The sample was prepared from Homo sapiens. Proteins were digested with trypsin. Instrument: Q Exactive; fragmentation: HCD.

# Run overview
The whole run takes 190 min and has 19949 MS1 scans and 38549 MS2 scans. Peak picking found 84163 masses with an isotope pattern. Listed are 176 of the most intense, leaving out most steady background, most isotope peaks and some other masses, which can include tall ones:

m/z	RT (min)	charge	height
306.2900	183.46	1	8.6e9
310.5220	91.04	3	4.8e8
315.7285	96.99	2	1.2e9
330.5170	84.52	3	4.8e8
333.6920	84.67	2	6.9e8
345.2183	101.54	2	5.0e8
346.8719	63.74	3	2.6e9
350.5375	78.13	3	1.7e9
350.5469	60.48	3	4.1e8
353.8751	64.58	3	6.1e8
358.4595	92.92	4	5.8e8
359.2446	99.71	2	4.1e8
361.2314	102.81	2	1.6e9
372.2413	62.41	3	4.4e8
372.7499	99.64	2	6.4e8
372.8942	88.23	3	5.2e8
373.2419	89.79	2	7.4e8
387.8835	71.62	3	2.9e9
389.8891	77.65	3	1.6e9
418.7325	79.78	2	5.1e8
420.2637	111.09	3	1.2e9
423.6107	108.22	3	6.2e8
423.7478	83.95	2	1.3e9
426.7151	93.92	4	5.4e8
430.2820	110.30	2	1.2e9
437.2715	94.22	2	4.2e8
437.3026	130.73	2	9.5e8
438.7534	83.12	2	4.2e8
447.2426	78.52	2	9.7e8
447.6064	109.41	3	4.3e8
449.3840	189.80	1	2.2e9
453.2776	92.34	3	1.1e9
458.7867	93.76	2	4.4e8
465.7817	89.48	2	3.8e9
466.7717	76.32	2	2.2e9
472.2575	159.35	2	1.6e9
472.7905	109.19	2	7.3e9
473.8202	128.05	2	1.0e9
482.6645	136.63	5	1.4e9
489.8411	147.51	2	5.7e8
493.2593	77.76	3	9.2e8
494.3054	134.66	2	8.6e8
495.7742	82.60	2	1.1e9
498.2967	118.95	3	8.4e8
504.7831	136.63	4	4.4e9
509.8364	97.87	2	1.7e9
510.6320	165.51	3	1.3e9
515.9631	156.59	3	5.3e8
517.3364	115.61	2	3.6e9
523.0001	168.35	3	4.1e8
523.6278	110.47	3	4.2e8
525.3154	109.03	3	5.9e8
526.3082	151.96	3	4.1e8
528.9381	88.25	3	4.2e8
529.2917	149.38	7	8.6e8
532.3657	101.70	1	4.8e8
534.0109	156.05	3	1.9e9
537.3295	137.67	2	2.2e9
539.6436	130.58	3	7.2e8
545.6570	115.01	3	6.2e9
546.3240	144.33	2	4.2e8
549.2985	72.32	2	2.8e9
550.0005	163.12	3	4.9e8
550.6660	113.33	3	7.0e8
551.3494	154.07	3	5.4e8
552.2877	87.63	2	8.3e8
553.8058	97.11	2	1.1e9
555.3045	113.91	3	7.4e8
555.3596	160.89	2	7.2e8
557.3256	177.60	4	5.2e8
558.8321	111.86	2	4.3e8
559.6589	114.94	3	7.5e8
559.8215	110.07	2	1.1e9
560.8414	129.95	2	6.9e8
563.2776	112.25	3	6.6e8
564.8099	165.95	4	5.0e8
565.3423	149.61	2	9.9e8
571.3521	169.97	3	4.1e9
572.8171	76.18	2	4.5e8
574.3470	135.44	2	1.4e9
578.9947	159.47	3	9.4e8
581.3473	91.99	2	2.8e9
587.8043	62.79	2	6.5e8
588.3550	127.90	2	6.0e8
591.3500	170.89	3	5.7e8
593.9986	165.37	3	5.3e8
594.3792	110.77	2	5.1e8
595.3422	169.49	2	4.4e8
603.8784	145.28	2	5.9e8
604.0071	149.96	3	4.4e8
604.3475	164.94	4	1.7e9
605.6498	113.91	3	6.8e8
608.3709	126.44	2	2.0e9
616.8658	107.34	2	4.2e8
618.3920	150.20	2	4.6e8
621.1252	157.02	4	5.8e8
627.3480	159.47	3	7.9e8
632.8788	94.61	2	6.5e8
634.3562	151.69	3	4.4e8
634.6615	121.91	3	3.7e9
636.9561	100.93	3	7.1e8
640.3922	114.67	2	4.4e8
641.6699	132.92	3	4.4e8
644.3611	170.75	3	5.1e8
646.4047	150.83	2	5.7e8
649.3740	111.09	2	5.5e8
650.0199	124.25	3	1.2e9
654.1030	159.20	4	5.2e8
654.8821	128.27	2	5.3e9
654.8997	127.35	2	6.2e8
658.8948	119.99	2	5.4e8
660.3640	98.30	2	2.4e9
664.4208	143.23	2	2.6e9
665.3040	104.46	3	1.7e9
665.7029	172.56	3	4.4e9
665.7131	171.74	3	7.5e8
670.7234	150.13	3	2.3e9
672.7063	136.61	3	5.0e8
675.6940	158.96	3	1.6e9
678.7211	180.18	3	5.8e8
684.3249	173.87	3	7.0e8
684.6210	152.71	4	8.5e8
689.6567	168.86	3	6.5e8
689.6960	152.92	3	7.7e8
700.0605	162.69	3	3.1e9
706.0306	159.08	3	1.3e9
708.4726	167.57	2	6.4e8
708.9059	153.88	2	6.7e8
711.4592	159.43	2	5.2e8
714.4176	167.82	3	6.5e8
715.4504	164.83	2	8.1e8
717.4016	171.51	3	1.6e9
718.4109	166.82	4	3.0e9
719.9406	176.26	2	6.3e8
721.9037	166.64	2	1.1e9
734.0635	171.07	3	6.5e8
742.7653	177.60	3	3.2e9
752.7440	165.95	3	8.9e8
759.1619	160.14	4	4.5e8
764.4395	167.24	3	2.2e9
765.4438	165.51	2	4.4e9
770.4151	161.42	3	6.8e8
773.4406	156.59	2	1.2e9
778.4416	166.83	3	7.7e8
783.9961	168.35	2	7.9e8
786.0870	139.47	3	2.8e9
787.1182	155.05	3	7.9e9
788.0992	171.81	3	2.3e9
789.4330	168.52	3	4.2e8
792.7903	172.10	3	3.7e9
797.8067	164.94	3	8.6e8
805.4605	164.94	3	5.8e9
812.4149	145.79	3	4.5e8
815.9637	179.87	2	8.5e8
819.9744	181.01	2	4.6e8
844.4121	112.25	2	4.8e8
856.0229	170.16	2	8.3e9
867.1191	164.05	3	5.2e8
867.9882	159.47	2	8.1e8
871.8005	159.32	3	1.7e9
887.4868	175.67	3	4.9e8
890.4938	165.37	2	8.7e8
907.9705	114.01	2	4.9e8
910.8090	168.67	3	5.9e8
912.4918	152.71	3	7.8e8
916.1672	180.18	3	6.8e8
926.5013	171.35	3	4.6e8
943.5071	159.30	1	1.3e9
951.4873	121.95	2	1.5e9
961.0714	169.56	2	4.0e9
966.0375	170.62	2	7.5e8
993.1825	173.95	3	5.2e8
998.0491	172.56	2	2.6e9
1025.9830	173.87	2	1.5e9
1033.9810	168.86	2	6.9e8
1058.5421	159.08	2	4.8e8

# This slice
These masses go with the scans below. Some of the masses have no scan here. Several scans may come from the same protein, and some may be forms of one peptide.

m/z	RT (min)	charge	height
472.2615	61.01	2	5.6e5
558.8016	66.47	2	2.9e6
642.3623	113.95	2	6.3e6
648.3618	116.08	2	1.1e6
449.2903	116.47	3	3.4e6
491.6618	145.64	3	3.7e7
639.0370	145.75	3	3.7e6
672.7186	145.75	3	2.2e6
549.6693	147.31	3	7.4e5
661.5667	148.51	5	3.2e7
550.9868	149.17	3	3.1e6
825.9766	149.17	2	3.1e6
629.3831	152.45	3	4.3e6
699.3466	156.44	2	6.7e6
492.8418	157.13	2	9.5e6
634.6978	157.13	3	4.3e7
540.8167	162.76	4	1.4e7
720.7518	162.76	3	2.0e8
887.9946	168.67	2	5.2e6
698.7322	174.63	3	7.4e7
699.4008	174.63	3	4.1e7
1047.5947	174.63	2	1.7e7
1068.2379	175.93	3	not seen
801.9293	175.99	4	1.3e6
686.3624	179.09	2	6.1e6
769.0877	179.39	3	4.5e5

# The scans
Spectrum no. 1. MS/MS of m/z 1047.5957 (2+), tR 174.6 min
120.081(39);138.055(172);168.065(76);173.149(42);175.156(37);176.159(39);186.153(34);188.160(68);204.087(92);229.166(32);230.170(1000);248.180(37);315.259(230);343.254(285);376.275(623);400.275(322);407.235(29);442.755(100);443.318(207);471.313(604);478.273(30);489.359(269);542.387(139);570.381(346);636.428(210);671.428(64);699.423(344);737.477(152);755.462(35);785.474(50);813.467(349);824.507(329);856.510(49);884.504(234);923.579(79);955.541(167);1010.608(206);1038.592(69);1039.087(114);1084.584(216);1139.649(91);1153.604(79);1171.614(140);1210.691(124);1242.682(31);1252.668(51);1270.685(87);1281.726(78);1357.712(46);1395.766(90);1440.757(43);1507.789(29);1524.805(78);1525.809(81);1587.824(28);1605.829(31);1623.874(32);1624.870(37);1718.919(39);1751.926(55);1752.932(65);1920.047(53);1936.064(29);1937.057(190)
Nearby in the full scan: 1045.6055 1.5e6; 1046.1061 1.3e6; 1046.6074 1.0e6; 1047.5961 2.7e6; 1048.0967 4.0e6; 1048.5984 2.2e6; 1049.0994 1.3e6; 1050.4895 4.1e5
Top hit: (tmt)-LGAVENAAESVSTFLK(tmt)
Probability correct: 99%
Lower-ranked matches: n/a
Protein: Probable ATP-dependent RNA helicase DDX60 (DDX60, Q8IY21)
Fragment matches: y(1) = 376.275, y(2) = 489.359, y(3) = 636.428, y(4) = 737.477, y(5) = 824.507, y(6) = 923.579, y(7) = 1010.608, y(8) = 1139.649, y(9) = 1210.691, y(10) = 1281.726, y(11) = 1395.766, y(12) = 1524.805, y(13) = 1623.874, y(15) = 1751.926, b(1) = 343.254, b(2) = 400.275, b(3) = 471.313, b(4) = 570.381, b(5) = 699.423, b(6) = 813.467, b(7) = 884.504, b(8) = 955.541, b(9) = 1084.584, b(10) = 1171.614, b(11) = 1270.685, b(12) = 1357.712, b(14) = 1605.829, b(15) = 1718.919, y(12)-NH3 = 1507.789, b(10)-H2O = 1153.604, b(11)-H2O = 1252.668, b(13)-H2O = 1440.757, b(14)-H2O = 1587.824, a(1) = 315.259, a(3) = 443.318, a(4) = 542.387, a(5) = 671.428, a(6) = 785.474, a(7) = 856.510, a(11) = 1242.682, parent-H2O 2+ = 1038.592, parent-NH3 2+ = 1039.087, Imm-F = 120.081, intact tag = 230.170, y(12) 13C = 1525.809, y(13) 13C = 1624.870, y(15) 13C = 1752.932

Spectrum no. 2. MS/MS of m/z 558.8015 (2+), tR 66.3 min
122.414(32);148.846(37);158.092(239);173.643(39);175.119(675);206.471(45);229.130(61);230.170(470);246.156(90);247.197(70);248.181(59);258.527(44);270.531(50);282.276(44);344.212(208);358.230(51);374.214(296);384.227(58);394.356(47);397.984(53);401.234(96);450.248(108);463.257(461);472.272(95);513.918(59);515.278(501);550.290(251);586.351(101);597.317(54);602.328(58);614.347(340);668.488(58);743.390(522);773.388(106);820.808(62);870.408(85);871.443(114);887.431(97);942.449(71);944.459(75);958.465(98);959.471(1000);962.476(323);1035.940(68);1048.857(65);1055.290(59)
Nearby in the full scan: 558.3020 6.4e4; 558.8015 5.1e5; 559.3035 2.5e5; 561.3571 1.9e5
Top hit: (tmt)-NGNVEQAR
Probability correct: 99%
Lower-ranked matches: n/a
Protein: Probable ATP-dependent RNA helicase DDX60 (DDX60, Q8IY21)
Fragment matches: y(1) = 175.119, y(2) = 246.156, y(3) = 374.214, y(5) = 602.328, y(7) = 773.388, b(1) = 344.212, b(2) = 401.234, b(3) = 515.278, b(4) = 614.347, b(5) = 743.390, b(6) = 871.443, y(1)-NH3 = 158.092, y(2)-NH3 = 229.130, b(4)-NH3 = 597.317, a(4) = 586.351, parent-NH3 2+ = 550.290, intact tag = 230.170

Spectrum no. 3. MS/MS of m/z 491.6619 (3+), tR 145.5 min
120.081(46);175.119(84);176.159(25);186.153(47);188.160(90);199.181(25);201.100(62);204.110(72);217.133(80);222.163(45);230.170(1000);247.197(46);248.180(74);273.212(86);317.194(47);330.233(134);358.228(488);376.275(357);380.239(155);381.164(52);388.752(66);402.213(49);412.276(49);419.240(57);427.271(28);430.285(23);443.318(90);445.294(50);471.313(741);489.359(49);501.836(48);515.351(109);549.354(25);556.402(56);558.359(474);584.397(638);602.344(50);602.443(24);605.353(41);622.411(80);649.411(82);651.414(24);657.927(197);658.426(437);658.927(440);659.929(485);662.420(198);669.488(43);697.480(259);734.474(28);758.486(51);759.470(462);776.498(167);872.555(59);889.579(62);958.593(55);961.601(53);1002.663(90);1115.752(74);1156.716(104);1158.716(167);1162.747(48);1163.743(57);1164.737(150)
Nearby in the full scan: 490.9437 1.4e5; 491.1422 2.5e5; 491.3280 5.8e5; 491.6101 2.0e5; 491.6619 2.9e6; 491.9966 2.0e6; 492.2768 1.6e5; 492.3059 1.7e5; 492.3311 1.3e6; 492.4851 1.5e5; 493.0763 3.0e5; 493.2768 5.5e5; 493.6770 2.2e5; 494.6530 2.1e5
Top hit: (tmt)-QILLPFRK(tmt)
Probability correct: 98%
Lower-ranked matches: n/a
Protein: 2-oxoglutarate dehydrogenase complex component E1 (OGDH, Q02218) (or a close relative)
Fragment matches: y(1) = 376.275, y(4) = 776.498, y(4) 2+ = 388.752, y(5) = 889.579, y(5) 2+ = 445.294, y(6) = 1002.663, y(6) 2+ = 501.836, y(7) = 1115.752, b(1) = 358.228, b(2) = 471.313, b(3) = 584.397, b(4) = 697.480, b(7) 2+ = 549.354, y(2)-NH3 = 515.351, y(3)-NH3 = 662.420, y(4)-H2O = 758.486, y(4)-NH3 = 759.470, y(4)-NH3 2+ = 380.239, y(5)-NH3 = 872.555, a(1) = 330.233, a(2) = 443.318, a(3) = 556.402, a(4) = 669.488, Imm-F = 120.081, intact tag = 230.170

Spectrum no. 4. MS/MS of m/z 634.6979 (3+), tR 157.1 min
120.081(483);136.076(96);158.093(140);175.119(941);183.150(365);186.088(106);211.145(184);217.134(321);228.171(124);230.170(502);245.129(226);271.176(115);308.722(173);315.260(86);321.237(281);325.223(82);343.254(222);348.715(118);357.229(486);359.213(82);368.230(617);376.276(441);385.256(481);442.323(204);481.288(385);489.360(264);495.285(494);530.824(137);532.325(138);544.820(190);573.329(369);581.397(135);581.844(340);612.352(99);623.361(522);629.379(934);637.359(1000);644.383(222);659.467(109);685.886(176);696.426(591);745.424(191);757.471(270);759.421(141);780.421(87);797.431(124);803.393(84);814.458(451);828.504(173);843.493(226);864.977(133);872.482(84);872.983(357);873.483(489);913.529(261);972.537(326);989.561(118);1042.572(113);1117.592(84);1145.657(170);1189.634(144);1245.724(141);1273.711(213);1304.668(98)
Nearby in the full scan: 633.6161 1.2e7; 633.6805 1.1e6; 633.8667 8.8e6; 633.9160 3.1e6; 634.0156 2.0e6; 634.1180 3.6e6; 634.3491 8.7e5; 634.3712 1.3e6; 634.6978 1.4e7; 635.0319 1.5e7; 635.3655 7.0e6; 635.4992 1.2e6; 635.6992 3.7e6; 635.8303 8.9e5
Top hit: (tmt)-LVRDFEVGQPFPLR
Probability correct: 99%
Lower-ranked matches: n/a
Protein: Probable ATP-dependent RNA helicase DDX60 (DDX60, Q8IY21)
Fragment matches: y(1) = 175.119, y(3) = 385.256, y(4) = 532.325, y(5) = 629.379, y(7) = 814.458, y(8) = 913.529, y(9) = 1042.572, y(10) = 1189.634, y(11) = 1304.668, y(13) 2+ = 780.421, b(1) = 343.254, b(2) = 442.323, b(4) 2+ = 357.229, b(6) = 989.561, b(6) 2+ = 495.285, b(7) 2+ = 544.820, b(8) = 1145.657, b(8) 2+ = 573.329, b(9) = 1273.711, b(9) 2+ = 637.359, b(10) 2+ = 685.886, b(11) 2+ = 759.421, y(1)-NH3 = 158.093, y(2)-NH3 = 271.176, y(3)-NH3 = 368.230, y(5)-NH3 = 612.352, y(7)-NH3 = 797.431, b(3)-NH3 = 581.397, b(4)-NH3 = 696.426, b(4)-NH3 2+ = 348.715, b(5)-NH3 = 843.493, b(6)-NH3 = 972.537, a(1) = 315.260, a(9) = 1245.724, int. PL-CO = 183.150, int. GQ = 186.088, int. PL = 211.145, int. PF-CO = 217.134, int. PF = 245.129, Imm-F = 120.081, intact tag = 230.170

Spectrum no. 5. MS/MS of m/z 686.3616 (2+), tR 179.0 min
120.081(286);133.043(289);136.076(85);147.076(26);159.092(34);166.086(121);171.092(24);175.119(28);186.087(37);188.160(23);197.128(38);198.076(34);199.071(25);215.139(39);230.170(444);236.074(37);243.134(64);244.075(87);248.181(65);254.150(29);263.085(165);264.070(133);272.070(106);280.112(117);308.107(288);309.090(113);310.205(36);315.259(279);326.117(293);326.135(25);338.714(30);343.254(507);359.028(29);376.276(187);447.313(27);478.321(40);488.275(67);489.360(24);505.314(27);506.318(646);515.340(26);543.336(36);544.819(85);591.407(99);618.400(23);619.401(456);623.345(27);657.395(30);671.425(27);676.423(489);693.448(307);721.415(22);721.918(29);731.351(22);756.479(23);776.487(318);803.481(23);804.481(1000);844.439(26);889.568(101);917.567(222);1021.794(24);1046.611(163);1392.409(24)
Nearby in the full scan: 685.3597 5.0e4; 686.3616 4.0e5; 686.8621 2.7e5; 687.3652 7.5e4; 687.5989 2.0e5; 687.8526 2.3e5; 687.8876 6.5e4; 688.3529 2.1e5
Top hit: (tmt)-IYLGQLEC(cam)F
Probability correct: 99%
Lower-ranked matches: n/a
Protein: GDP-mannose 4,6 dehydratase (GMDS, O60547)
Fragment matches: y(1) = 166.086, y(2) = 326.117, b(1) = 343.254, b(2) = 506.318, b(3) = 619.401, b(4) = 676.423, b(5) = 804.481, b(6) = 917.567, b(7) = 1046.611, y(2)-H2O = 308.107, a(1) = 315.259, a(2) = 478.321, a(3) = 591.407, a(5) = 776.487, a(6) = 889.568, int. GQ = 186.087, int. LE-CO = 215.139, int. LE = 243.134, Imm-F = 120.081, Imm-C(cam) = 133.043, Imm-Y = 136.076, intact tag = 230.170

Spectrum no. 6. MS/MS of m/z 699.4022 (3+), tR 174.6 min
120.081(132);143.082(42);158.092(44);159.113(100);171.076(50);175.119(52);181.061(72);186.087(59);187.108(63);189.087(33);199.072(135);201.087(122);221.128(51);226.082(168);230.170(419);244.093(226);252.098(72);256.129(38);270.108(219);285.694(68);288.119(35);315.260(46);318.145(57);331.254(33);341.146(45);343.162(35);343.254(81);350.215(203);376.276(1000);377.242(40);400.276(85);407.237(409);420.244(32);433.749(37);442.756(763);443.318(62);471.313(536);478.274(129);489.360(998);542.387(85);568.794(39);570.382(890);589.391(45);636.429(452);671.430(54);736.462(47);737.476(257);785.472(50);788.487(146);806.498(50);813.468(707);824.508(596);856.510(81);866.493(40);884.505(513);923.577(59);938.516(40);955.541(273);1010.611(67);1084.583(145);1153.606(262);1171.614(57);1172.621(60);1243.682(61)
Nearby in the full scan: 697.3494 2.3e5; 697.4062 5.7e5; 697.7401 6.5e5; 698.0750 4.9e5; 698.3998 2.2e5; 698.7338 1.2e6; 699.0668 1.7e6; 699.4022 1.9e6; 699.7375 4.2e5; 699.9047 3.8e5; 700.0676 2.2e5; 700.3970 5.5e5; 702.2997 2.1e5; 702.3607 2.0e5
Top hit: (tmt)-LGAVENAAESVSTFLK(tmt) as its M+2 isotope
Probability correct: 99%
Lower-ranked matches: n/a
Protein: Probable ATP-dependent RNA helicase DDX60 (DDX60, Q8IY21)
Fragment matches: y(1) = 376.276, y(2) = 489.360, y(3) = 636.429, y(4) = 737.476, y(5) = 824.508, y(6) = 923.577, y(7) = 1010.611, b(1) = 343.254, b(2) = 400.276, b(3) = 471.313, b(4) = 570.382, b(6) = 813.468, b(7) = 884.505, b(8) = 955.541, b(9) = 1084.583, b(10) = 1171.614, y(5)-H2O = 806.498, b(7)-H2O = 866.493, b(8)-NH3 = 938.516, b(10)-H2O = 1153.606, a(1) = 315.260, a(3) = 443.318, a(4) = 542.387, a(6) = 785.472, a(7) = 856.510, int. AA = 143.082, int. NA-CO = 158.092, int. SV-CO = 159.113, int. ST-H2O = 171.076, int. NA = 186.087, int. SV = 187.108, int. ST = 189.087, int. AE = 201.087, int. EN-H2O = 226.082, int. EN = 244.093, int. AES-H2O = 270.108, int. AES = 288.119, int. VEN = 343.162, Imm-F = 120.081, intact tag = 230.170, b(10) 13C = 1172.621

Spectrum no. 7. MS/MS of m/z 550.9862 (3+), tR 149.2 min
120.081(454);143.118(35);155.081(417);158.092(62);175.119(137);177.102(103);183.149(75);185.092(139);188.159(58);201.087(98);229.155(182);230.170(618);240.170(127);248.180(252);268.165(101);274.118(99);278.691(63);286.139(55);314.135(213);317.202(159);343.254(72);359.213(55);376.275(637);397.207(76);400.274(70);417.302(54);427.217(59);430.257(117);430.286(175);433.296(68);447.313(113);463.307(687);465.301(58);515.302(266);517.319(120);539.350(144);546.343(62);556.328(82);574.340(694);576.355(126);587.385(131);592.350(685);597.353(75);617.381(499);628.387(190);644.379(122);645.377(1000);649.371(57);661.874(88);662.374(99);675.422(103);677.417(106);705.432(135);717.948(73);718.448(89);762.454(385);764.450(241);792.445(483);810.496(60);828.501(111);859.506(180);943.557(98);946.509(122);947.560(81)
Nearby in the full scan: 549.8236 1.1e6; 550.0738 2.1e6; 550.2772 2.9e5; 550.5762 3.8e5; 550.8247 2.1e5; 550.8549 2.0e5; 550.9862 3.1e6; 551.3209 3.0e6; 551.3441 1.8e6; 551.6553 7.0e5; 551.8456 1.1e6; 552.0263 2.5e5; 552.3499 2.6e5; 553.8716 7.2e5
Top hit: (tmt)-SISGAFPGIESK(tmt)
Probability correct: 99%
Lower-ranked matches: n/a
Protein: Neutrophil collagenase (MMP8, P22894)
Fragment matches: y(1) = 376.275, y(2) = 463.307, y(3) = 592.350, y(4) = 705.432, y(5) = 762.454, y(6) = 859.506, y(6) 2+ = 430.257, b(1) = 317.202, b(2) = 430.286, b(3) = 517.319, b(4) = 574.340, b(5) = 645.377, b(6) = 792.445, b(4)-H2O = 556.328, a(4) = 546.343, a(5) = 617.381, a(6) = 764.450, int. PG = 155.081, int. PGI = 268.165, int. PGIE = 397.207, Imm-F = 120.081, intact tag = 230.170

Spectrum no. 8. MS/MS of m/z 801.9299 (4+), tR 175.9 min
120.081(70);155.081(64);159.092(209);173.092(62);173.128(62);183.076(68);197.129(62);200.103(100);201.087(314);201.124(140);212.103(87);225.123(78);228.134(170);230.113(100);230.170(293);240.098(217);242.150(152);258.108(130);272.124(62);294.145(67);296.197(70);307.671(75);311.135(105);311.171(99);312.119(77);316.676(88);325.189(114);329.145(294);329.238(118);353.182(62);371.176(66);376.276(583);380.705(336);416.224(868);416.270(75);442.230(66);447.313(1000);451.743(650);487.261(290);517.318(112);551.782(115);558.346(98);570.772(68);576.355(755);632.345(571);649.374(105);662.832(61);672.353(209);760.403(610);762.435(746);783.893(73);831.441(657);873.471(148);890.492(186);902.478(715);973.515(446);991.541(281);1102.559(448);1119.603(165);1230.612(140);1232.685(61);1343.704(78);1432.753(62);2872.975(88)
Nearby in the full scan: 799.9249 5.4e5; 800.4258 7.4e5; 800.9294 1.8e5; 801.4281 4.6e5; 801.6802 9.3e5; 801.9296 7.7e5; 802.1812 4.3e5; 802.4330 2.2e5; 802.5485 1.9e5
Top hit: (tmt)-VSTDQAAAEQLSLVQAELQTQWEAK(tmt) as its M+2 isotope
Probability correct: 95%
Lower-ranked matches: n/a
Protein: FK506-binding protein 15 (FKBP15, Q5T1M5)
Fragment matches: y(1) = 376.276, y(2) = 447.313, y(3) = 576.355, y(4) = 762.435, y(5) = 890.492, y(6) = 991.541, y(7) = 1119.603, y(8) = 1232.685, y(10) = 1432.753, y(22) 4+ = 672.353, b(1) = 329.238, b(2) = 416.270, b(3) = 517.318, b(4) = 632.345, b(5) = 760.403, b(6) = 831.441, b(7) = 902.478, b(8) = 973.515, b(9) = 1102.559, b(10) = 1230.612, b(11) = 1343.704, y(3)-H2O = 558.346, y(5)-NH3 = 873.471, int. AE-CO = 173.092, int. LS-CO = 173.128, int. AE-H2O = 183.076, int. QA = 200.103, int. AE = 201.087, int. LS = 201.124, int. QT-H2O = 212.103, int. VQ = 228.134, int. QT = 230.113, int. EQ-H2O = 240.098, int. QL = 242.150, int. EQ = 258.108, int. AAE = 272.124, int. AEQ-H2O = 311.135, int. AEQ = 329.145, int. AEQL = 442.230, Imm-W = 159.092, intact tag = 230.170

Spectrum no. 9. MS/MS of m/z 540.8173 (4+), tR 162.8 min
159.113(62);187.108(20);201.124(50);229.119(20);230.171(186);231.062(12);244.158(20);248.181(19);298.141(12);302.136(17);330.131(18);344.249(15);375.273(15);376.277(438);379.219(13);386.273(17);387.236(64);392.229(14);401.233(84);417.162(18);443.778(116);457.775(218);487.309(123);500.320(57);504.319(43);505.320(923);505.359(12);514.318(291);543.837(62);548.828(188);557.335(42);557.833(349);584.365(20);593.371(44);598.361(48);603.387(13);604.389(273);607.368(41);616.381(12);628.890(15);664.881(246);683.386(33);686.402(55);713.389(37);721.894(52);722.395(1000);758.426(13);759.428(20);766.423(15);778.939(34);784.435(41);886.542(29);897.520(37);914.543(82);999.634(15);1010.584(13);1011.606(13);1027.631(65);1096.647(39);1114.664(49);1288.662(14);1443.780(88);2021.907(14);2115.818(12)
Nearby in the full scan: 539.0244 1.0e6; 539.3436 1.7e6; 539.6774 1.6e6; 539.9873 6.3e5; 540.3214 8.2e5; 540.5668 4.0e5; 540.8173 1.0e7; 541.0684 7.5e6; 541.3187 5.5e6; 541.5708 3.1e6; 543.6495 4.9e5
Top hit: (tmt)-RWQTLLSVDDLVEK(tmt)
Probability correct: 99%
Lower-ranked matches: n/a
Protein: N-acetylglucosamine-6-sulfatase (GNS, P15586)
Fragment matches: y(1) = 376.277, y(2) = 505.320, y(3) = 604.389, b(1) = 386.273, b(4) 2+ = 401.233, b(5) = 914.543, b(5) 2+ = 457.775, b(6) = 1027.631, b(6) 2+ = 514.318, b(7) = 1114.664, b(7) 2+ = 557.833, b(8) 2+ = 607.368, b(9) 2+ = 664.881, b(10) = 1443.780, b(10) 2+ = 722.395, b(11) 2+ = 778.939, y(2)-H2O = 487.309, y(2)-H2O 2+ = 244.158, b(3)-NH3 = 683.386, b(4)-NH3 = 784.435, b(4)-H2O 2+ = 392.229, b(5)-NH3 = 897.520, b(7)-H2O = 1096.647, b(7)-H2O 2+ = 548.828, b(8)-H2O 2+ = 598.361, b(10)-H2O 2+ = 713.389, a(6) = 999.634, int. SV-CO = 159.113, int. SV = 187.108, int. LS = 201.124, int. DL = 229.119, int. DD = 231.062, int. SVD = 302.136, int. VDD = 330.131, int. SVDD = 417.162, intact tag = 230.171

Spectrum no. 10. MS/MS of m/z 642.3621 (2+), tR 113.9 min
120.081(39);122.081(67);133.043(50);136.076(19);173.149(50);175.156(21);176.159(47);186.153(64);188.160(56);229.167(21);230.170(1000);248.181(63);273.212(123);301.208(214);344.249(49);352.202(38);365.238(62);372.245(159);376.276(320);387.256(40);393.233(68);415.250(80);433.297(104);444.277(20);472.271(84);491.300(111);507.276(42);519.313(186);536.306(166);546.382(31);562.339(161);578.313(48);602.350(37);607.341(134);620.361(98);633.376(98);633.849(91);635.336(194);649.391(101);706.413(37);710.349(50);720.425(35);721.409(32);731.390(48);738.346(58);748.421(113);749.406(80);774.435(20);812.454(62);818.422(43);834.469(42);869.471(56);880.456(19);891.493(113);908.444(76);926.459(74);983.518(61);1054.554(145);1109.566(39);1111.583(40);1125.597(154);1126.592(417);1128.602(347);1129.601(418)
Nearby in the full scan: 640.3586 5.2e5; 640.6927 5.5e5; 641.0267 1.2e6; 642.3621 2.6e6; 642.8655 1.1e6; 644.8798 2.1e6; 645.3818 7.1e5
Top hit: (tmt)-ANGYLC(cam)K(tmt)
Probability correct: 99%
Lower-ranked matches: n/a
Protein: C-type lectin domain family 14 member A (CLEC14A, Q86T13)
Fragment matches: y(1) = 376.276, y(2) = 536.306, y(3) = 649.391, y(4) = 812.454, y(5) = 869.471, y(6) = 983.518, b(1) = 301.208, b(2) = 415.250, b(3) = 472.271, b(4) = 635.336, b(5) = 748.421, b(6) = 908.444, b(5)-NH3 = 731.390, a(1) = 273.212, a(2) = 387.256, a(3) = 444.277, a(4) = 607.341, a(5) = 720.425, a(6) = 880.456, parent-NH3 2+ = 633.849, Imm-C(cam) = 133.043, Imm-Y = 136.076, intact tag = 230.170

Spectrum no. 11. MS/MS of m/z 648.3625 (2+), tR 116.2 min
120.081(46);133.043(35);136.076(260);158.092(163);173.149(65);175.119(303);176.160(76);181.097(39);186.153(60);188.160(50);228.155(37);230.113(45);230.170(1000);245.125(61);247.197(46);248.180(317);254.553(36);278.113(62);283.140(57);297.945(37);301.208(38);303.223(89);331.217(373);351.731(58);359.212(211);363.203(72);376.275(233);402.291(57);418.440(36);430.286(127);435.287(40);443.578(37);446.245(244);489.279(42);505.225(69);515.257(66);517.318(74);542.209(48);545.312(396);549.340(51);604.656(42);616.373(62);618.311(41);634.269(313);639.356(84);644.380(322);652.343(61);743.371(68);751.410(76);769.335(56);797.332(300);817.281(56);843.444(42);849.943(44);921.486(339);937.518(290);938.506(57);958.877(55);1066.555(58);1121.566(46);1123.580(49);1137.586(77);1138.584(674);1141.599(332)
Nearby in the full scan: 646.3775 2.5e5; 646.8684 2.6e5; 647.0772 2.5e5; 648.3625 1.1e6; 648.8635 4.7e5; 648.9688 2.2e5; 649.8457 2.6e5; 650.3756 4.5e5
Top hit: (tmt)-ESVVYGGISR
Probability correct: 95%
Lower-ranked matches: n/a
Protein: N-acetyllactosaminide beta-1,6-N-acetylglucosaminyl-transferase (GCNT2, Q8N0V5)
Fragment matches: y(1) = 175.119, y(5) = 489.279, y(6) = 652.343, y(7) = 751.410, y(9) = 937.518, b(1) = 359.212, b(2) = 446.245, b(3) = 545.312, b(4) = 644.380, b(7) = 921.486, y(1)-NH3 = 158.092, y(2)-NH3 = 245.125, a(1) = 331.217, a(3) = 517.318, parent-H2O 2+ = 639.356, int. YGG = 278.113, Imm-Y = 136.076, intact tag = 230.170

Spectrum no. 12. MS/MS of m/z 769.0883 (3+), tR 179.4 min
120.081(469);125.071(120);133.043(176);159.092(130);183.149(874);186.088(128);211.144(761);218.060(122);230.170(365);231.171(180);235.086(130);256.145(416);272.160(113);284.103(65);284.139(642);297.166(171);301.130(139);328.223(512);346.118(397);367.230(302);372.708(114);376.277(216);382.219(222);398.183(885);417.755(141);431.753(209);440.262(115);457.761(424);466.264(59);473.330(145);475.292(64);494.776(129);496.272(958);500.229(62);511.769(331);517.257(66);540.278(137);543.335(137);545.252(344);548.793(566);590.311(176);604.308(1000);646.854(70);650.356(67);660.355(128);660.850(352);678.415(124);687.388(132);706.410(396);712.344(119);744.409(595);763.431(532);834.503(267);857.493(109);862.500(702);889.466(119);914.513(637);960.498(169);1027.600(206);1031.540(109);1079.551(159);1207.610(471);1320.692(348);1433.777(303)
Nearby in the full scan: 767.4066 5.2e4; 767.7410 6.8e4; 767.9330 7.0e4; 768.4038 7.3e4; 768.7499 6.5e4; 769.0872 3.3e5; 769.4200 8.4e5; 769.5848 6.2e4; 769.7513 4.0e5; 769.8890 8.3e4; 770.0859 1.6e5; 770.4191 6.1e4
Top hit: (tmt)-HEPIGVC(cam)GQIIPWNFPLV
Probability correct: 90%
Lower-ranked matches: n/a
Protein: Aldehyde dehydrogenase 1A1 (ALDH1A1, P00352)
Fragment matches: y(2) = 231.171, y(3) = 328.223, y(4) = 475.292, b(1) = 367.230, b(2) = 496.272, b(3) 2+ = 297.166, b(4) = 706.410, b(5) = 763.431, b(5) 2+ = 382.219, b(6) = 862.500, b(6) 2+ = 431.753, b(7) 2+ = 511.769, b(8) = 1079.551, b(8) 2+ = 540.278, b(9) = 1207.610, b(9) 2+ = 604.308, b(10) = 1320.692, b(10) 2+ = 660.850, b(11) = 1433.777, a(4) = 678.415, a(6) = 834.503, int. PI-CO = 183.149, int. GQ = 186.088, int. PI = 211.144, int. C(cam)G = 218.060, int. PW-CO = 256.145, int. PW = 284.139, int. WN = 301.130, int. C(cam)GQ = 346.118, int. PWN = 398.183, int. PWNF = 545.252, Imm-F = 120.081, Imm-C(cam) = 133.043, Imm-W = 159.092, intact tag = 230.170

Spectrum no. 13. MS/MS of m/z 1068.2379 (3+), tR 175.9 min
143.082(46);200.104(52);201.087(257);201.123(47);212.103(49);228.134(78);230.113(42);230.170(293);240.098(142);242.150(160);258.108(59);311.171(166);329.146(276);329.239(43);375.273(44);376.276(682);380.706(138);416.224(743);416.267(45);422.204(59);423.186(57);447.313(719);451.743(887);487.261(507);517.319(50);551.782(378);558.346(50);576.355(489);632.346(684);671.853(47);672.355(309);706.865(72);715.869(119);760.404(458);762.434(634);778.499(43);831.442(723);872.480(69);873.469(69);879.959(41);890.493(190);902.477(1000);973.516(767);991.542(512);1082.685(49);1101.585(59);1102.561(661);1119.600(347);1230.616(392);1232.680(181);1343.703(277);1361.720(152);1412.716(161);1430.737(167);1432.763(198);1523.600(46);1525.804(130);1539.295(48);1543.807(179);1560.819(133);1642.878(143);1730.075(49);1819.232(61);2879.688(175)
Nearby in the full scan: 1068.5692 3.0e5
Top hit: (tmt)-VSTDQAAAEQLSLVQAELQTQWEAK(tmt)
Probability correct: 99%
Lower-ranked matches: n/a
Protein: FK506-binding protein 15 (FKBP15, Q5T1M5)
Fragment matches: y(1) = 376.276, y(2) = 447.313, y(3) = 576.355, y(4) = 762.434, y(5) = 890.493, y(6) = 991.542, y(7) = 1119.600, y(8) = 1232.680, y(9) = 1361.720, y(10) = 1432.763, y(11) = 1560.819, b(1) = 329.239, b(2) = 416.267, b(3) = 517.319, b(4) = 632.346, b(5) = 760.404, b(6) = 831.442, b(7) = 902.477, b(8) = 973.516, b(9) = 1102.561, b(10) = 1230.616, b(11) = 1343.703, b(12) = 1430.737, b(13) = 1543.807, b(14) = 1642.878, y(3)-H2O = 558.346, y(5)-H2O = 872.480, y(5)-NH3 = 873.469, y(7)-H2O = 1101.585, y(9)-H2O 2+ = 672.355, b(12)-H2O = 1412.716, b(13)-H2O = 1525.804, int. AA = 143.082, int. QA = 200.104, int. AE = 201.087, int. LS = 201.123, int. QT-H2O = 212.103, int. VQ = 228.134, int. QT = 230.113, int. EQ-H2O = 240.098, int. QL = 242.150, int. EQ = 258.108, int. AEQ = 329.146, intact tag = 230.170

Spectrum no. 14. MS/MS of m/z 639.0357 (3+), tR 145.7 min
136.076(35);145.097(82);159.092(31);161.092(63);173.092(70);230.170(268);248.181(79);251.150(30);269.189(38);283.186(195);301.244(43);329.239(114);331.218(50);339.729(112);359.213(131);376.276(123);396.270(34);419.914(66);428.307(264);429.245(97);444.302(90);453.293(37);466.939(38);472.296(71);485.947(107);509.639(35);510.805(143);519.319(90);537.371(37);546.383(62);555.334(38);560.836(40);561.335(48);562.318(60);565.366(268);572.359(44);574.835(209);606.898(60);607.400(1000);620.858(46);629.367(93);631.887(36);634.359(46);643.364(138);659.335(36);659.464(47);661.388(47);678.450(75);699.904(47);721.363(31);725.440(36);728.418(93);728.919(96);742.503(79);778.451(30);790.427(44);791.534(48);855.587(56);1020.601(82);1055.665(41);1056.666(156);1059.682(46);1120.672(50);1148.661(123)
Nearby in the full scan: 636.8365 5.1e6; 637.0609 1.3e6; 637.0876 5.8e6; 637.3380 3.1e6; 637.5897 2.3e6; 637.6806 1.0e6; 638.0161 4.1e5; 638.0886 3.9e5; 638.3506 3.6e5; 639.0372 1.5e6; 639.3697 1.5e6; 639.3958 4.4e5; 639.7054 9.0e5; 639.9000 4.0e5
Top hit: (tmt)-VVHLLNDQHLGVVTAA
Probability correct: 99%
Lower-ranked matches: n/a
Protein: AP-2 complex subunit alpha-2 (AP2A2, O94973)
Fragment matches: y(2) = 161.092, b(1) = 329.239, b(2) = 428.307, b(3) = 565.366, b(3) 2+ = 283.186, b(4) = 678.450, b(4) 2+ = 339.729, b(5) = 791.534, b(5) 2+ = 396.270, b(6) 2+ = 453.293, b(7) = 1020.601, b(7) 2+ = 510.805, b(8) = 1148.661, b(8) 2+ = 574.835, b(9) 2+ = 643.364, b(10) 2+ = 699.904, b(11) 2+ = 728.418, b(9)-H2O 2+ = 634.359, a(1) = 301.244, a(3) = 537.371, a(8) = 1120.672, intact tag = 230.170, b(11) 2+ 13C = 728.919

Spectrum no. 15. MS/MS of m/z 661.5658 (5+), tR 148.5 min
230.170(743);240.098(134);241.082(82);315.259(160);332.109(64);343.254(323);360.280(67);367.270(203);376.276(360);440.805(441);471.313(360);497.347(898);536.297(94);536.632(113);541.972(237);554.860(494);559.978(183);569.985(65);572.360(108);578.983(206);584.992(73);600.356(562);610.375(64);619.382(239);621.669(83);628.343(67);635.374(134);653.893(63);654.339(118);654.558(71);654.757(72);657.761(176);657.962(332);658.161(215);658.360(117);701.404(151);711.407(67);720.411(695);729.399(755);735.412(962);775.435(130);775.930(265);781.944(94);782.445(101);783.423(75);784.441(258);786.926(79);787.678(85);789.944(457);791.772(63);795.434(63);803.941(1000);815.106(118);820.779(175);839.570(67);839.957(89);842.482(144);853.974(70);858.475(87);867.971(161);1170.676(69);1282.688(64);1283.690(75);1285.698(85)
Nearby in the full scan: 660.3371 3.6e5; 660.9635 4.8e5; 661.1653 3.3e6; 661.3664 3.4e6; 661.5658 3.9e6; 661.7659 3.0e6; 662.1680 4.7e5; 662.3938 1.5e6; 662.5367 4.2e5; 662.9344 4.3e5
Top hit: (tmt)-IQEELSALRAEHQQDSEDLFK(tmt)K(tmt) as its M+2 isotope
Probability correct: 98%
Lower-ranked matches: n/a
Protein: SUN domain-containing protein 2 (SUN2, Q9UH99)
Fragment matches: y(1) = 376.276, y(2) 2+ = 367.270, y(3) 2+ = 440.805, y(4) 2+ = 497.347, y(5) 2+ = 554.860, y(6) 2+ = 619.382, y(8) 2+ = 720.411, y(9) 2+ = 784.441, y(16) 3+ = 791.772, y(17) 3+ = 820.779, y(18) 3+ = 858.475, b(1) = 343.254, b(2) = 471.313, b(3) = 600.356, b(4) = 729.399, b(5) = 842.482, b(9) 2+ = 635.374, b(11) 2+ = 735.412, b(12) 2+ = 803.941, b(12) 3+ = 536.297, b(13) 2+ = 867.971, b(13) 3+ = 578.983, b(14) 3+ = 621.669, y(6)-H2O 2+ = 610.375, y(7)-H2O 2+ = 653.893, y(8)-H2O 2+ = 711.407, y(9)-H2O 2+ = 775.435, y(9)-NH3 2+ = 775.930, y(10)-NH3 2+ = 839.957, b(12)-NH3 2+ = 795.434, a(1) = 315.259, a(3) = 572.360, a(4) = 701.404, parent-NH3 5+ = 657.761, int. DSE = 332.109, intact tag = 230.170, b(12) 3+ 13C = 536.632, parent-NH3 5+ 13C = 657.962, parent-NH3 5+ 13C2 = 658.161, parent-NH3 5+ 13C3 = 658.360

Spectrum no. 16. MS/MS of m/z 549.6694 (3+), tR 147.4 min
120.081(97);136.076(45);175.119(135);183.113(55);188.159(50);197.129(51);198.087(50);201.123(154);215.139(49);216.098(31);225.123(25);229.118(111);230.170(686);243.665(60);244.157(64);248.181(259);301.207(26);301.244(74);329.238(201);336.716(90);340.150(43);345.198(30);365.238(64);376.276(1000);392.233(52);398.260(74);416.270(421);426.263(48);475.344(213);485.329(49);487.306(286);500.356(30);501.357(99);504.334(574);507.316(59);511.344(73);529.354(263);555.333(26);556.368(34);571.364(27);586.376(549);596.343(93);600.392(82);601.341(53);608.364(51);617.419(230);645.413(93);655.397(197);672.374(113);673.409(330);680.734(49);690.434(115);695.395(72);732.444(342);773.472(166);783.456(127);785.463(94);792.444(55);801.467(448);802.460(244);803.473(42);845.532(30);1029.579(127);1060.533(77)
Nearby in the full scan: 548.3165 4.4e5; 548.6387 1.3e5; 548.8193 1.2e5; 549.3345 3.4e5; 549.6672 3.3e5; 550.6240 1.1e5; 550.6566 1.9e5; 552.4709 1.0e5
Top hit: (tmt)-VSLGSQIDLQK(tmt) as its M+1 isotope
Probability correct: 99%
Lower-ranked matches: n/a
Protein: Protein cordon-bleu (COBL, O75128)
Fragment matches: y(1) = 376.276, y(2) = 504.334, y(3) = 617.419, y(4) = 732.444, y(5) = 845.532, b(1) = 329.238, b(2) = 416.270, b(3) = 529.354, b(4) = 586.376, b(5) = 673.409, b(6) = 801.467, b(8) = 1029.579, y(2)-NH3 2+ = 244.157, y(3)-NH3 = 600.392, b(2)-H2O = 398.260, b(3)-H2O = 511.344, b(5)-H2O = 655.397, b(6)-H2O = 783.456, a(1) = 301.244, a(3) = 501.357, a(5) = 645.413, a(6) = 773.472, int. SL-H2O = 183.113, int. SQ-H2O = 198.087, int. SL = 201.123, int. SQ = 216.098, int. ID = 229.118, intact tag = 230.170

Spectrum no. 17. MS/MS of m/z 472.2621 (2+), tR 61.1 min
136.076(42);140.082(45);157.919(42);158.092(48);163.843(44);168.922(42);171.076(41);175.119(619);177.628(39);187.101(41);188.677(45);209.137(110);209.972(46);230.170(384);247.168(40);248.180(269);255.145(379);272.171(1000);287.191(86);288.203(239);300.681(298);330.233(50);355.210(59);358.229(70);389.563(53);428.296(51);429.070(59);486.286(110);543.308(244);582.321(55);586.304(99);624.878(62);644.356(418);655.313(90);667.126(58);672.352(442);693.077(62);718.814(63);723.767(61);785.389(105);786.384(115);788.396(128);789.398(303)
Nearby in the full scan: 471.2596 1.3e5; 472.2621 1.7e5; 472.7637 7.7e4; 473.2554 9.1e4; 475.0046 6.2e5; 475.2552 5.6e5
Top hit: (tmt)-GAQGEPR
Probability correct: 85%
Lower-ranked matches: n/a
Protein: Chloride intracellular channel protein 6 (CLIC6, Q96NY7)
Fragment matches: y(1) = 175.119, y(2) = 272.171, b(1) = 287.191, b(2) = 358.229, b(3) = 486.286, b(4) = 543.308, b(5) = 672.352, y(1)-NH3 = 158.092, y(2)-NH3 = 255.145, a(2) = 330.233, a(5) = 644.356, intact tag = 230.170

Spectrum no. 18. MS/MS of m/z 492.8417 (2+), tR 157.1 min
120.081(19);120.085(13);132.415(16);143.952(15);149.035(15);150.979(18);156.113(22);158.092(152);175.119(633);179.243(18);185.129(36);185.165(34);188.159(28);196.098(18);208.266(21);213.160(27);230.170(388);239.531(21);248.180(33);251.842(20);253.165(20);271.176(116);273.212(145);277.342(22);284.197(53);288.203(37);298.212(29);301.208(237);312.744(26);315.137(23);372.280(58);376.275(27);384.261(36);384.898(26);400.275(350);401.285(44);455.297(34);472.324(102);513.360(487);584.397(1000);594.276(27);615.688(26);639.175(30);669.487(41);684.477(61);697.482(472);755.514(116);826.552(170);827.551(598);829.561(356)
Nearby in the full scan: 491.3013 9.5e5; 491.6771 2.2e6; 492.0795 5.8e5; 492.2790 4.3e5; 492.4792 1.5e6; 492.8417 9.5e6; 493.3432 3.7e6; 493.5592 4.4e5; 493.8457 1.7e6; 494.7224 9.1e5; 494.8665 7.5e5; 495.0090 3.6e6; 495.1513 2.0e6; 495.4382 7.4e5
Top hit: (tmt)-AVLALLR
Probability correct: 98%
Lower-ranked matches: n/a
Protein: C-type lectin domain family 14 member A (CLEC14A, Q86T13)
Fragment matches: y(1) = 175.119, y(2) = 288.203, y(3) = 401.285, y(4) = 472.324, y(6) = 684.477, b(1) = 301.208, b(2) = 400.275, b(3) = 513.360, b(4) = 584.397, b(5) = 697.482, y(1)-NH3 = 158.092, y(2)-NH3 = 271.176, y(3)-NH3 = 384.261, y(4)-NH3 = 455.297, a(1) = 273.212, a(2) = 372.280, a(5) = 669.487, int. LA = 185.129, int. VL-CO = 185.165, int. VL = 213.160, int. VLA = 284.197, int. LAL = 298.212, intact tag = 230.170

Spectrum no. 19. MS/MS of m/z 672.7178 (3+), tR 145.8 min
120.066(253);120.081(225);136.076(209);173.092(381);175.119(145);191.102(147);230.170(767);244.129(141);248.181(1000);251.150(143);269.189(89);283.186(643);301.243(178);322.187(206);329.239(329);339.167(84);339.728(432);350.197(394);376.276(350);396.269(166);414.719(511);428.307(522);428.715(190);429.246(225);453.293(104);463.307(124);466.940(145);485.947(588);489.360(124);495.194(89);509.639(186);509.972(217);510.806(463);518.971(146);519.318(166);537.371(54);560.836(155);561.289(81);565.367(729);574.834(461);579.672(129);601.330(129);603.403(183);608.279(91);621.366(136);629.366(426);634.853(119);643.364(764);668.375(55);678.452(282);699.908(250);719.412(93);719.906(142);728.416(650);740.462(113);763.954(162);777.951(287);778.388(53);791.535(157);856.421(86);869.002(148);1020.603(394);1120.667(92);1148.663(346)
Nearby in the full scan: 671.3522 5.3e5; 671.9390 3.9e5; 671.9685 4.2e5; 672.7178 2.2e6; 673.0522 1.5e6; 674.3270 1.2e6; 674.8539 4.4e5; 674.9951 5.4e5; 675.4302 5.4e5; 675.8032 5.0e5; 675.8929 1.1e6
Against scan 14, this peptide measures about 101.05 Da heavier. The two peak together, so the shorter may have broken off the longer in the ion source. The peaks in common include scan 14's b(6) 2+, b(7), b(7) 2+, b(8), b(8) 2+, b(9) 2+, b(10) 2+ and b(11) 2+.
Top hit: (tmt)-VVHLLNDQHLGVVTAAT
Probability correct: 99%
Lower-ranked matches: n/a
Protein: AP-2 complex subunit alpha-2 (AP2A2, O94973)
Fragment matches: y(1) = 120.066, y(2) = 191.102, b(1) = 329.239, b(2) = 428.307, b(3) = 565.367, b(3) 2+ = 283.186, b(4) = 678.452, b(4) 2+ = 339.728, b(5) = 791.535, b(5) 2+ = 396.269, b(6) 2+ = 453.293, b(7) = 1020.603, b(7) 2+ = 510.806, b(8) = 1148.663, b(8) 2+ = 574.834, b(9) 2+ = 643.364, b(10) 2+ = 699.908, b(11) 2+ = 728.416, b(12) 2+ = 777.951, y(2)-H2O = 173.092, y(3)-H2O = 244.129, b(9)-NH3 2+ = 634.853, b(11)-H2O 2+ = 719.412, b(11)-NH3 2+ = 719.906, b(14)-H2O 2+ = 869.002, a(1) = 301.243, a(3) = 537.371, a(8) = 1120.667, int. HL = 251.150, int. NDQH = 495.194, intact tag = 230.170

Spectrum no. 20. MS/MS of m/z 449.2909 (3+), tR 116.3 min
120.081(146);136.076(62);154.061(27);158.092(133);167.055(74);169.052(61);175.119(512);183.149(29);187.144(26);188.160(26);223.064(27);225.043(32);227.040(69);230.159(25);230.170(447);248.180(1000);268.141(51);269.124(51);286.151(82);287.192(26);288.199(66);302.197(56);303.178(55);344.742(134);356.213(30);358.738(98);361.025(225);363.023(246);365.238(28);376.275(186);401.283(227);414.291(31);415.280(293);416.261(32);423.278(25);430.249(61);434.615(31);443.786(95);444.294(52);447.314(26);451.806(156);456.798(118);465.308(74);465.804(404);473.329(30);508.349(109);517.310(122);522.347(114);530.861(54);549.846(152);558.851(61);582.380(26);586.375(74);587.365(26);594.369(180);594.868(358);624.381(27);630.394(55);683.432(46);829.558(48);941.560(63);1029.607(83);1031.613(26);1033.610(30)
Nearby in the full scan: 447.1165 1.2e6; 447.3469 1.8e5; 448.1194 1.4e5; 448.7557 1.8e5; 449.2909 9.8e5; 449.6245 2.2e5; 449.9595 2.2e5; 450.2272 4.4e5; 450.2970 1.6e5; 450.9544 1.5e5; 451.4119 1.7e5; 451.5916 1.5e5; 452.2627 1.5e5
Top hit: (tmt)-EK(tmt)LTLQR
Probability correct: 98%
Lower-ranked matches: n/a
Protein: Centrosomal protein of 290 kDa (CEP290, O15078)
Fragment matches: y(1) = 175.119, y(2) = 303.178, y(3) = 416.261, y(4) = 517.310, y(5) = 630.394, b(2) 2+ = 358.738, b(3) = 829.558, b(3) 2+ = 415.280, b(4) 2+ = 465.804, b(5) 2+ = 522.347, b(6) 2+ = 586.375, y(1)-NH3 = 158.092, y(2)-NH3 = 286.151, b(4)-H2O 2+ = 456.798, intact tag = 230.170

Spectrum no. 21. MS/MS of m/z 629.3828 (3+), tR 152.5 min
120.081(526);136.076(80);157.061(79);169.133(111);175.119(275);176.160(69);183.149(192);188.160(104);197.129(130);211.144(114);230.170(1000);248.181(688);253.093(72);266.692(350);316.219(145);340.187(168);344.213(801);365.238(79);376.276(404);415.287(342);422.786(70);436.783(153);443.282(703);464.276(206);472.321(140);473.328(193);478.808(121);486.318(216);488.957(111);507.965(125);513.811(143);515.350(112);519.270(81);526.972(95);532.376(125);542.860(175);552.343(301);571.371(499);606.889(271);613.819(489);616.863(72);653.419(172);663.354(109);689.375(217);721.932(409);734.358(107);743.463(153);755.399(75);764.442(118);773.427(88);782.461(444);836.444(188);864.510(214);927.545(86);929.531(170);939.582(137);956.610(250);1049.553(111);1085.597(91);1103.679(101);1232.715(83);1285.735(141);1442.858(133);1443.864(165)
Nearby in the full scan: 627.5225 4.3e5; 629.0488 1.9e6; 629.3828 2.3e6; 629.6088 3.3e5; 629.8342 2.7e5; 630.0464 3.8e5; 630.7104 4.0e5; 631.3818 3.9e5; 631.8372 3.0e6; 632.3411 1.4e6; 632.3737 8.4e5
Top hit: (tmt)-NVPIEFPVIDRK(tmt) as its M+1 isotope
Probability correct: 99%
Lower-ranked matches: n/a
Protein: Leucine-rich repeat serine/threonine-protein kinase 2 (LRRK2, Q5S007)
Fragment matches: y(1) = 376.276, y(2) = 532.376, y(2) 2+ = 266.692, y(6) = 956.610, y(6) 2+ = 478.808, y(7) = 1103.679, y(7) 2+ = 552.343, y(8) = 1232.715, y(8) 2+ = 616.863, y(10) = 1442.858, y(10) 2+ = 721.932, b(1) = 344.213, b(2) = 443.282, b(4) = 653.419, b(5) = 782.461, b(6) = 929.531, y(2)-NH3 = 515.350, y(4)-NH3 = 743.463, y(6)-NH3 = 939.582, a(1) = 316.219, a(2) = 415.287, int. VP-CO = 169.133, int. PI-CO = 183.149, int. VP = 197.129, int. PI = 211.144, int. PIE = 340.187, Imm-F = 120.081, intact tag = 230.170, y(10) 13C = 1443.864

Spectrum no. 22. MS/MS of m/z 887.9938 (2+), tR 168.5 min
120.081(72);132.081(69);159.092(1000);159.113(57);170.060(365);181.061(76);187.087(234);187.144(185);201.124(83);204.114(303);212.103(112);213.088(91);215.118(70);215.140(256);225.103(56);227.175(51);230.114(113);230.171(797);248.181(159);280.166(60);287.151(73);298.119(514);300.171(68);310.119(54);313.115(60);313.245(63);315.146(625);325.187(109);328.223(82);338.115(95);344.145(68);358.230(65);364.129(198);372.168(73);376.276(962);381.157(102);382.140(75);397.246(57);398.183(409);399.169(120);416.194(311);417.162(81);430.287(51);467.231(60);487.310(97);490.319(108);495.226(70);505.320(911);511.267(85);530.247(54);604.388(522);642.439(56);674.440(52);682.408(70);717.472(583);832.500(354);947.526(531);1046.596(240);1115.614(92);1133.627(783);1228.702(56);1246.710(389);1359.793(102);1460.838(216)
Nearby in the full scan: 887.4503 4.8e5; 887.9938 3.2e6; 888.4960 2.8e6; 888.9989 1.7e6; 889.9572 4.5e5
Relative to scan 9, this peptide measures about 385.27 Da lighter. Shared peaks include scan 9's y(1), y(2) and y(3).
Top hit: WQTLLSVDDLVEK(tmt)
Probability correct: 99%
Lower-ranked matches: n/a
Protein: N-acetylglucosamine-6-sulfatase (GNS, P15586)
Fragment matches: y(1) = 376.276, y(2) = 505.320, y(3) = 604.388, y(4) = 717.472, y(5) = 832.500, y(6) = 947.526, y(7) = 1046.596, y(8) = 1133.627, y(9) = 1246.710, y(10) = 1359.793, y(11) = 1460.838, b(2) = 315.146, b(3) = 416.194, y(2)-H2O = 487.310, y(8)-H2O = 1115.614, y(9)-H2O = 1228.702, b(2)-NH3 = 298.119, b(3)-H2O = 398.183, b(3)-NH3 = 399.169, b(4)-H2O = 511.267, a(2) = 287.151, int. TL-CO = 187.144, int. LS = 201.124, int. QT-H2O = 212.103, int. TL = 215.140, int. LL = 227.175, int. QT = 230.114, int. TLL = 328.223, int. DDL = 344.145, int. SVDD = 417.162, Imm-W = 159.092, intact tag = 230.171

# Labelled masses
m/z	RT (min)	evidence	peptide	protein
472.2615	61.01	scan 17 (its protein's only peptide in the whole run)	(tmt)-GAQGEPR	CLIC6 (rests on one peptide)
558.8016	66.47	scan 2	(tmt)-NGNVEQAR	DDX60
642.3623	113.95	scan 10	(tmt)-ANGYLC(cam)K(tmt)	CLEC14A
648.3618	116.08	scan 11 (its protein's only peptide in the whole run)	(tmt)-ESVVYGGISR	GCNT2 (rests on one peptide)
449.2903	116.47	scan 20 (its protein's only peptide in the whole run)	(tmt)-EK(tmt)LTLQR	CEP290 (rests on one peptide)
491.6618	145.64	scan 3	(tmt)-QILLPFRK(tmt)	OGDH (or a close relative)
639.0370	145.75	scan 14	(tmt)-VVHLLNDQHLGVVTAA	AP2A2
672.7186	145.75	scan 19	(tmt)-VVHLLNDQHLGVVTAAT	AP2A2
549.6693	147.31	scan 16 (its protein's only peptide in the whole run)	(tmt)-VSLGSQIDLQK(tmt) as its M+1 isotope	COBL (rests on one peptide)
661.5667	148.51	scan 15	(tmt)-IQEELSALRAEHQQDSEDLFK(tmt)K(tmt) as its M+2 isotope	SUN2
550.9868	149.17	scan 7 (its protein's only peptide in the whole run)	(tmt)-SISGAFPGIESK(tmt)	MMP8 (rests on one peptide)
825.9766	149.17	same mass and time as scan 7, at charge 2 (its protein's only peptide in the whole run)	(tmt)-SISGAFPGIESK(tmt)	MMP8 (rests on one peptide)
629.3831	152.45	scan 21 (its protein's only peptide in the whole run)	(tmt)-NVPIEFPVIDRK(tmt) as its M+1 isotope	LRRK2 (rests on one peptide)
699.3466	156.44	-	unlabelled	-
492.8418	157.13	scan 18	(tmt)-AVLALLR	CLEC14A
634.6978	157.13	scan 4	(tmt)-LVRDFEVGQPFPLR	DDX60
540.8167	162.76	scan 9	(tmt)-RWQTLLSVDDLVEK(tmt)	GNS
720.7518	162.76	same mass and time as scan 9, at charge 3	(tmt)-RWQTLLSVDDLVEK(tmt)	GNS
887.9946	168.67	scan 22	WQTLLSVDDLVEK(tmt)	GNS
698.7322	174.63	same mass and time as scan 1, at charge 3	(tmt)-LGAVENAAESVSTFLK(tmt)	DDX60
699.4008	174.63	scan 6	(tmt)-LGAVENAAESVSTFLK(tmt) as its M+2 isotope	DDX60
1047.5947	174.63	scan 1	(tmt)-LGAVENAAESVSTFLK(tmt)	DDX60
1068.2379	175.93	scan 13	(tmt)-VSTDQAAAEQLSLVQAELQTQWEAK(tmt)	FKBP15
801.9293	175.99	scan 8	(tmt)-VSTDQAAAEQLSLVQAELQTQWEAK(tmt) as its M+2 isotope	FKBP15
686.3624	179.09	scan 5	(tmt)-IYLGQLEC(cam)F	GMDS
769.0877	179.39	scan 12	(tmt)-HEPIGVC(cam)GQIIPWNFPLV	ALDH1A1

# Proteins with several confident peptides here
- Scans 1, 2, 4 and 6: 3 peptides of Probable ATP-dependent RNA helicase DDX60 (DDX60, Q8IY21). These scans cover residues 418-431, 1086-1093 and 1136-1151 of its 1712 residues.
- Scans 9 and 22: 2 peptides of N-acetylglucosamine-6-sulfatase (GNS, P15586). These scans cover residues 292-305 of its 552 residues.
- Scans 10 and 18: 2 peptides of C-type lectin domain family 14 member A (CLEC14A, Q86T13). These scans cover residues 72-78 and 166-172 of its 490 residues.
- Scans 14 and 19: 2 peptides of AP-2 complex subunit alpha-2 (AP2A2, O94973). These scans cover residues 192-208 of its 939 residues.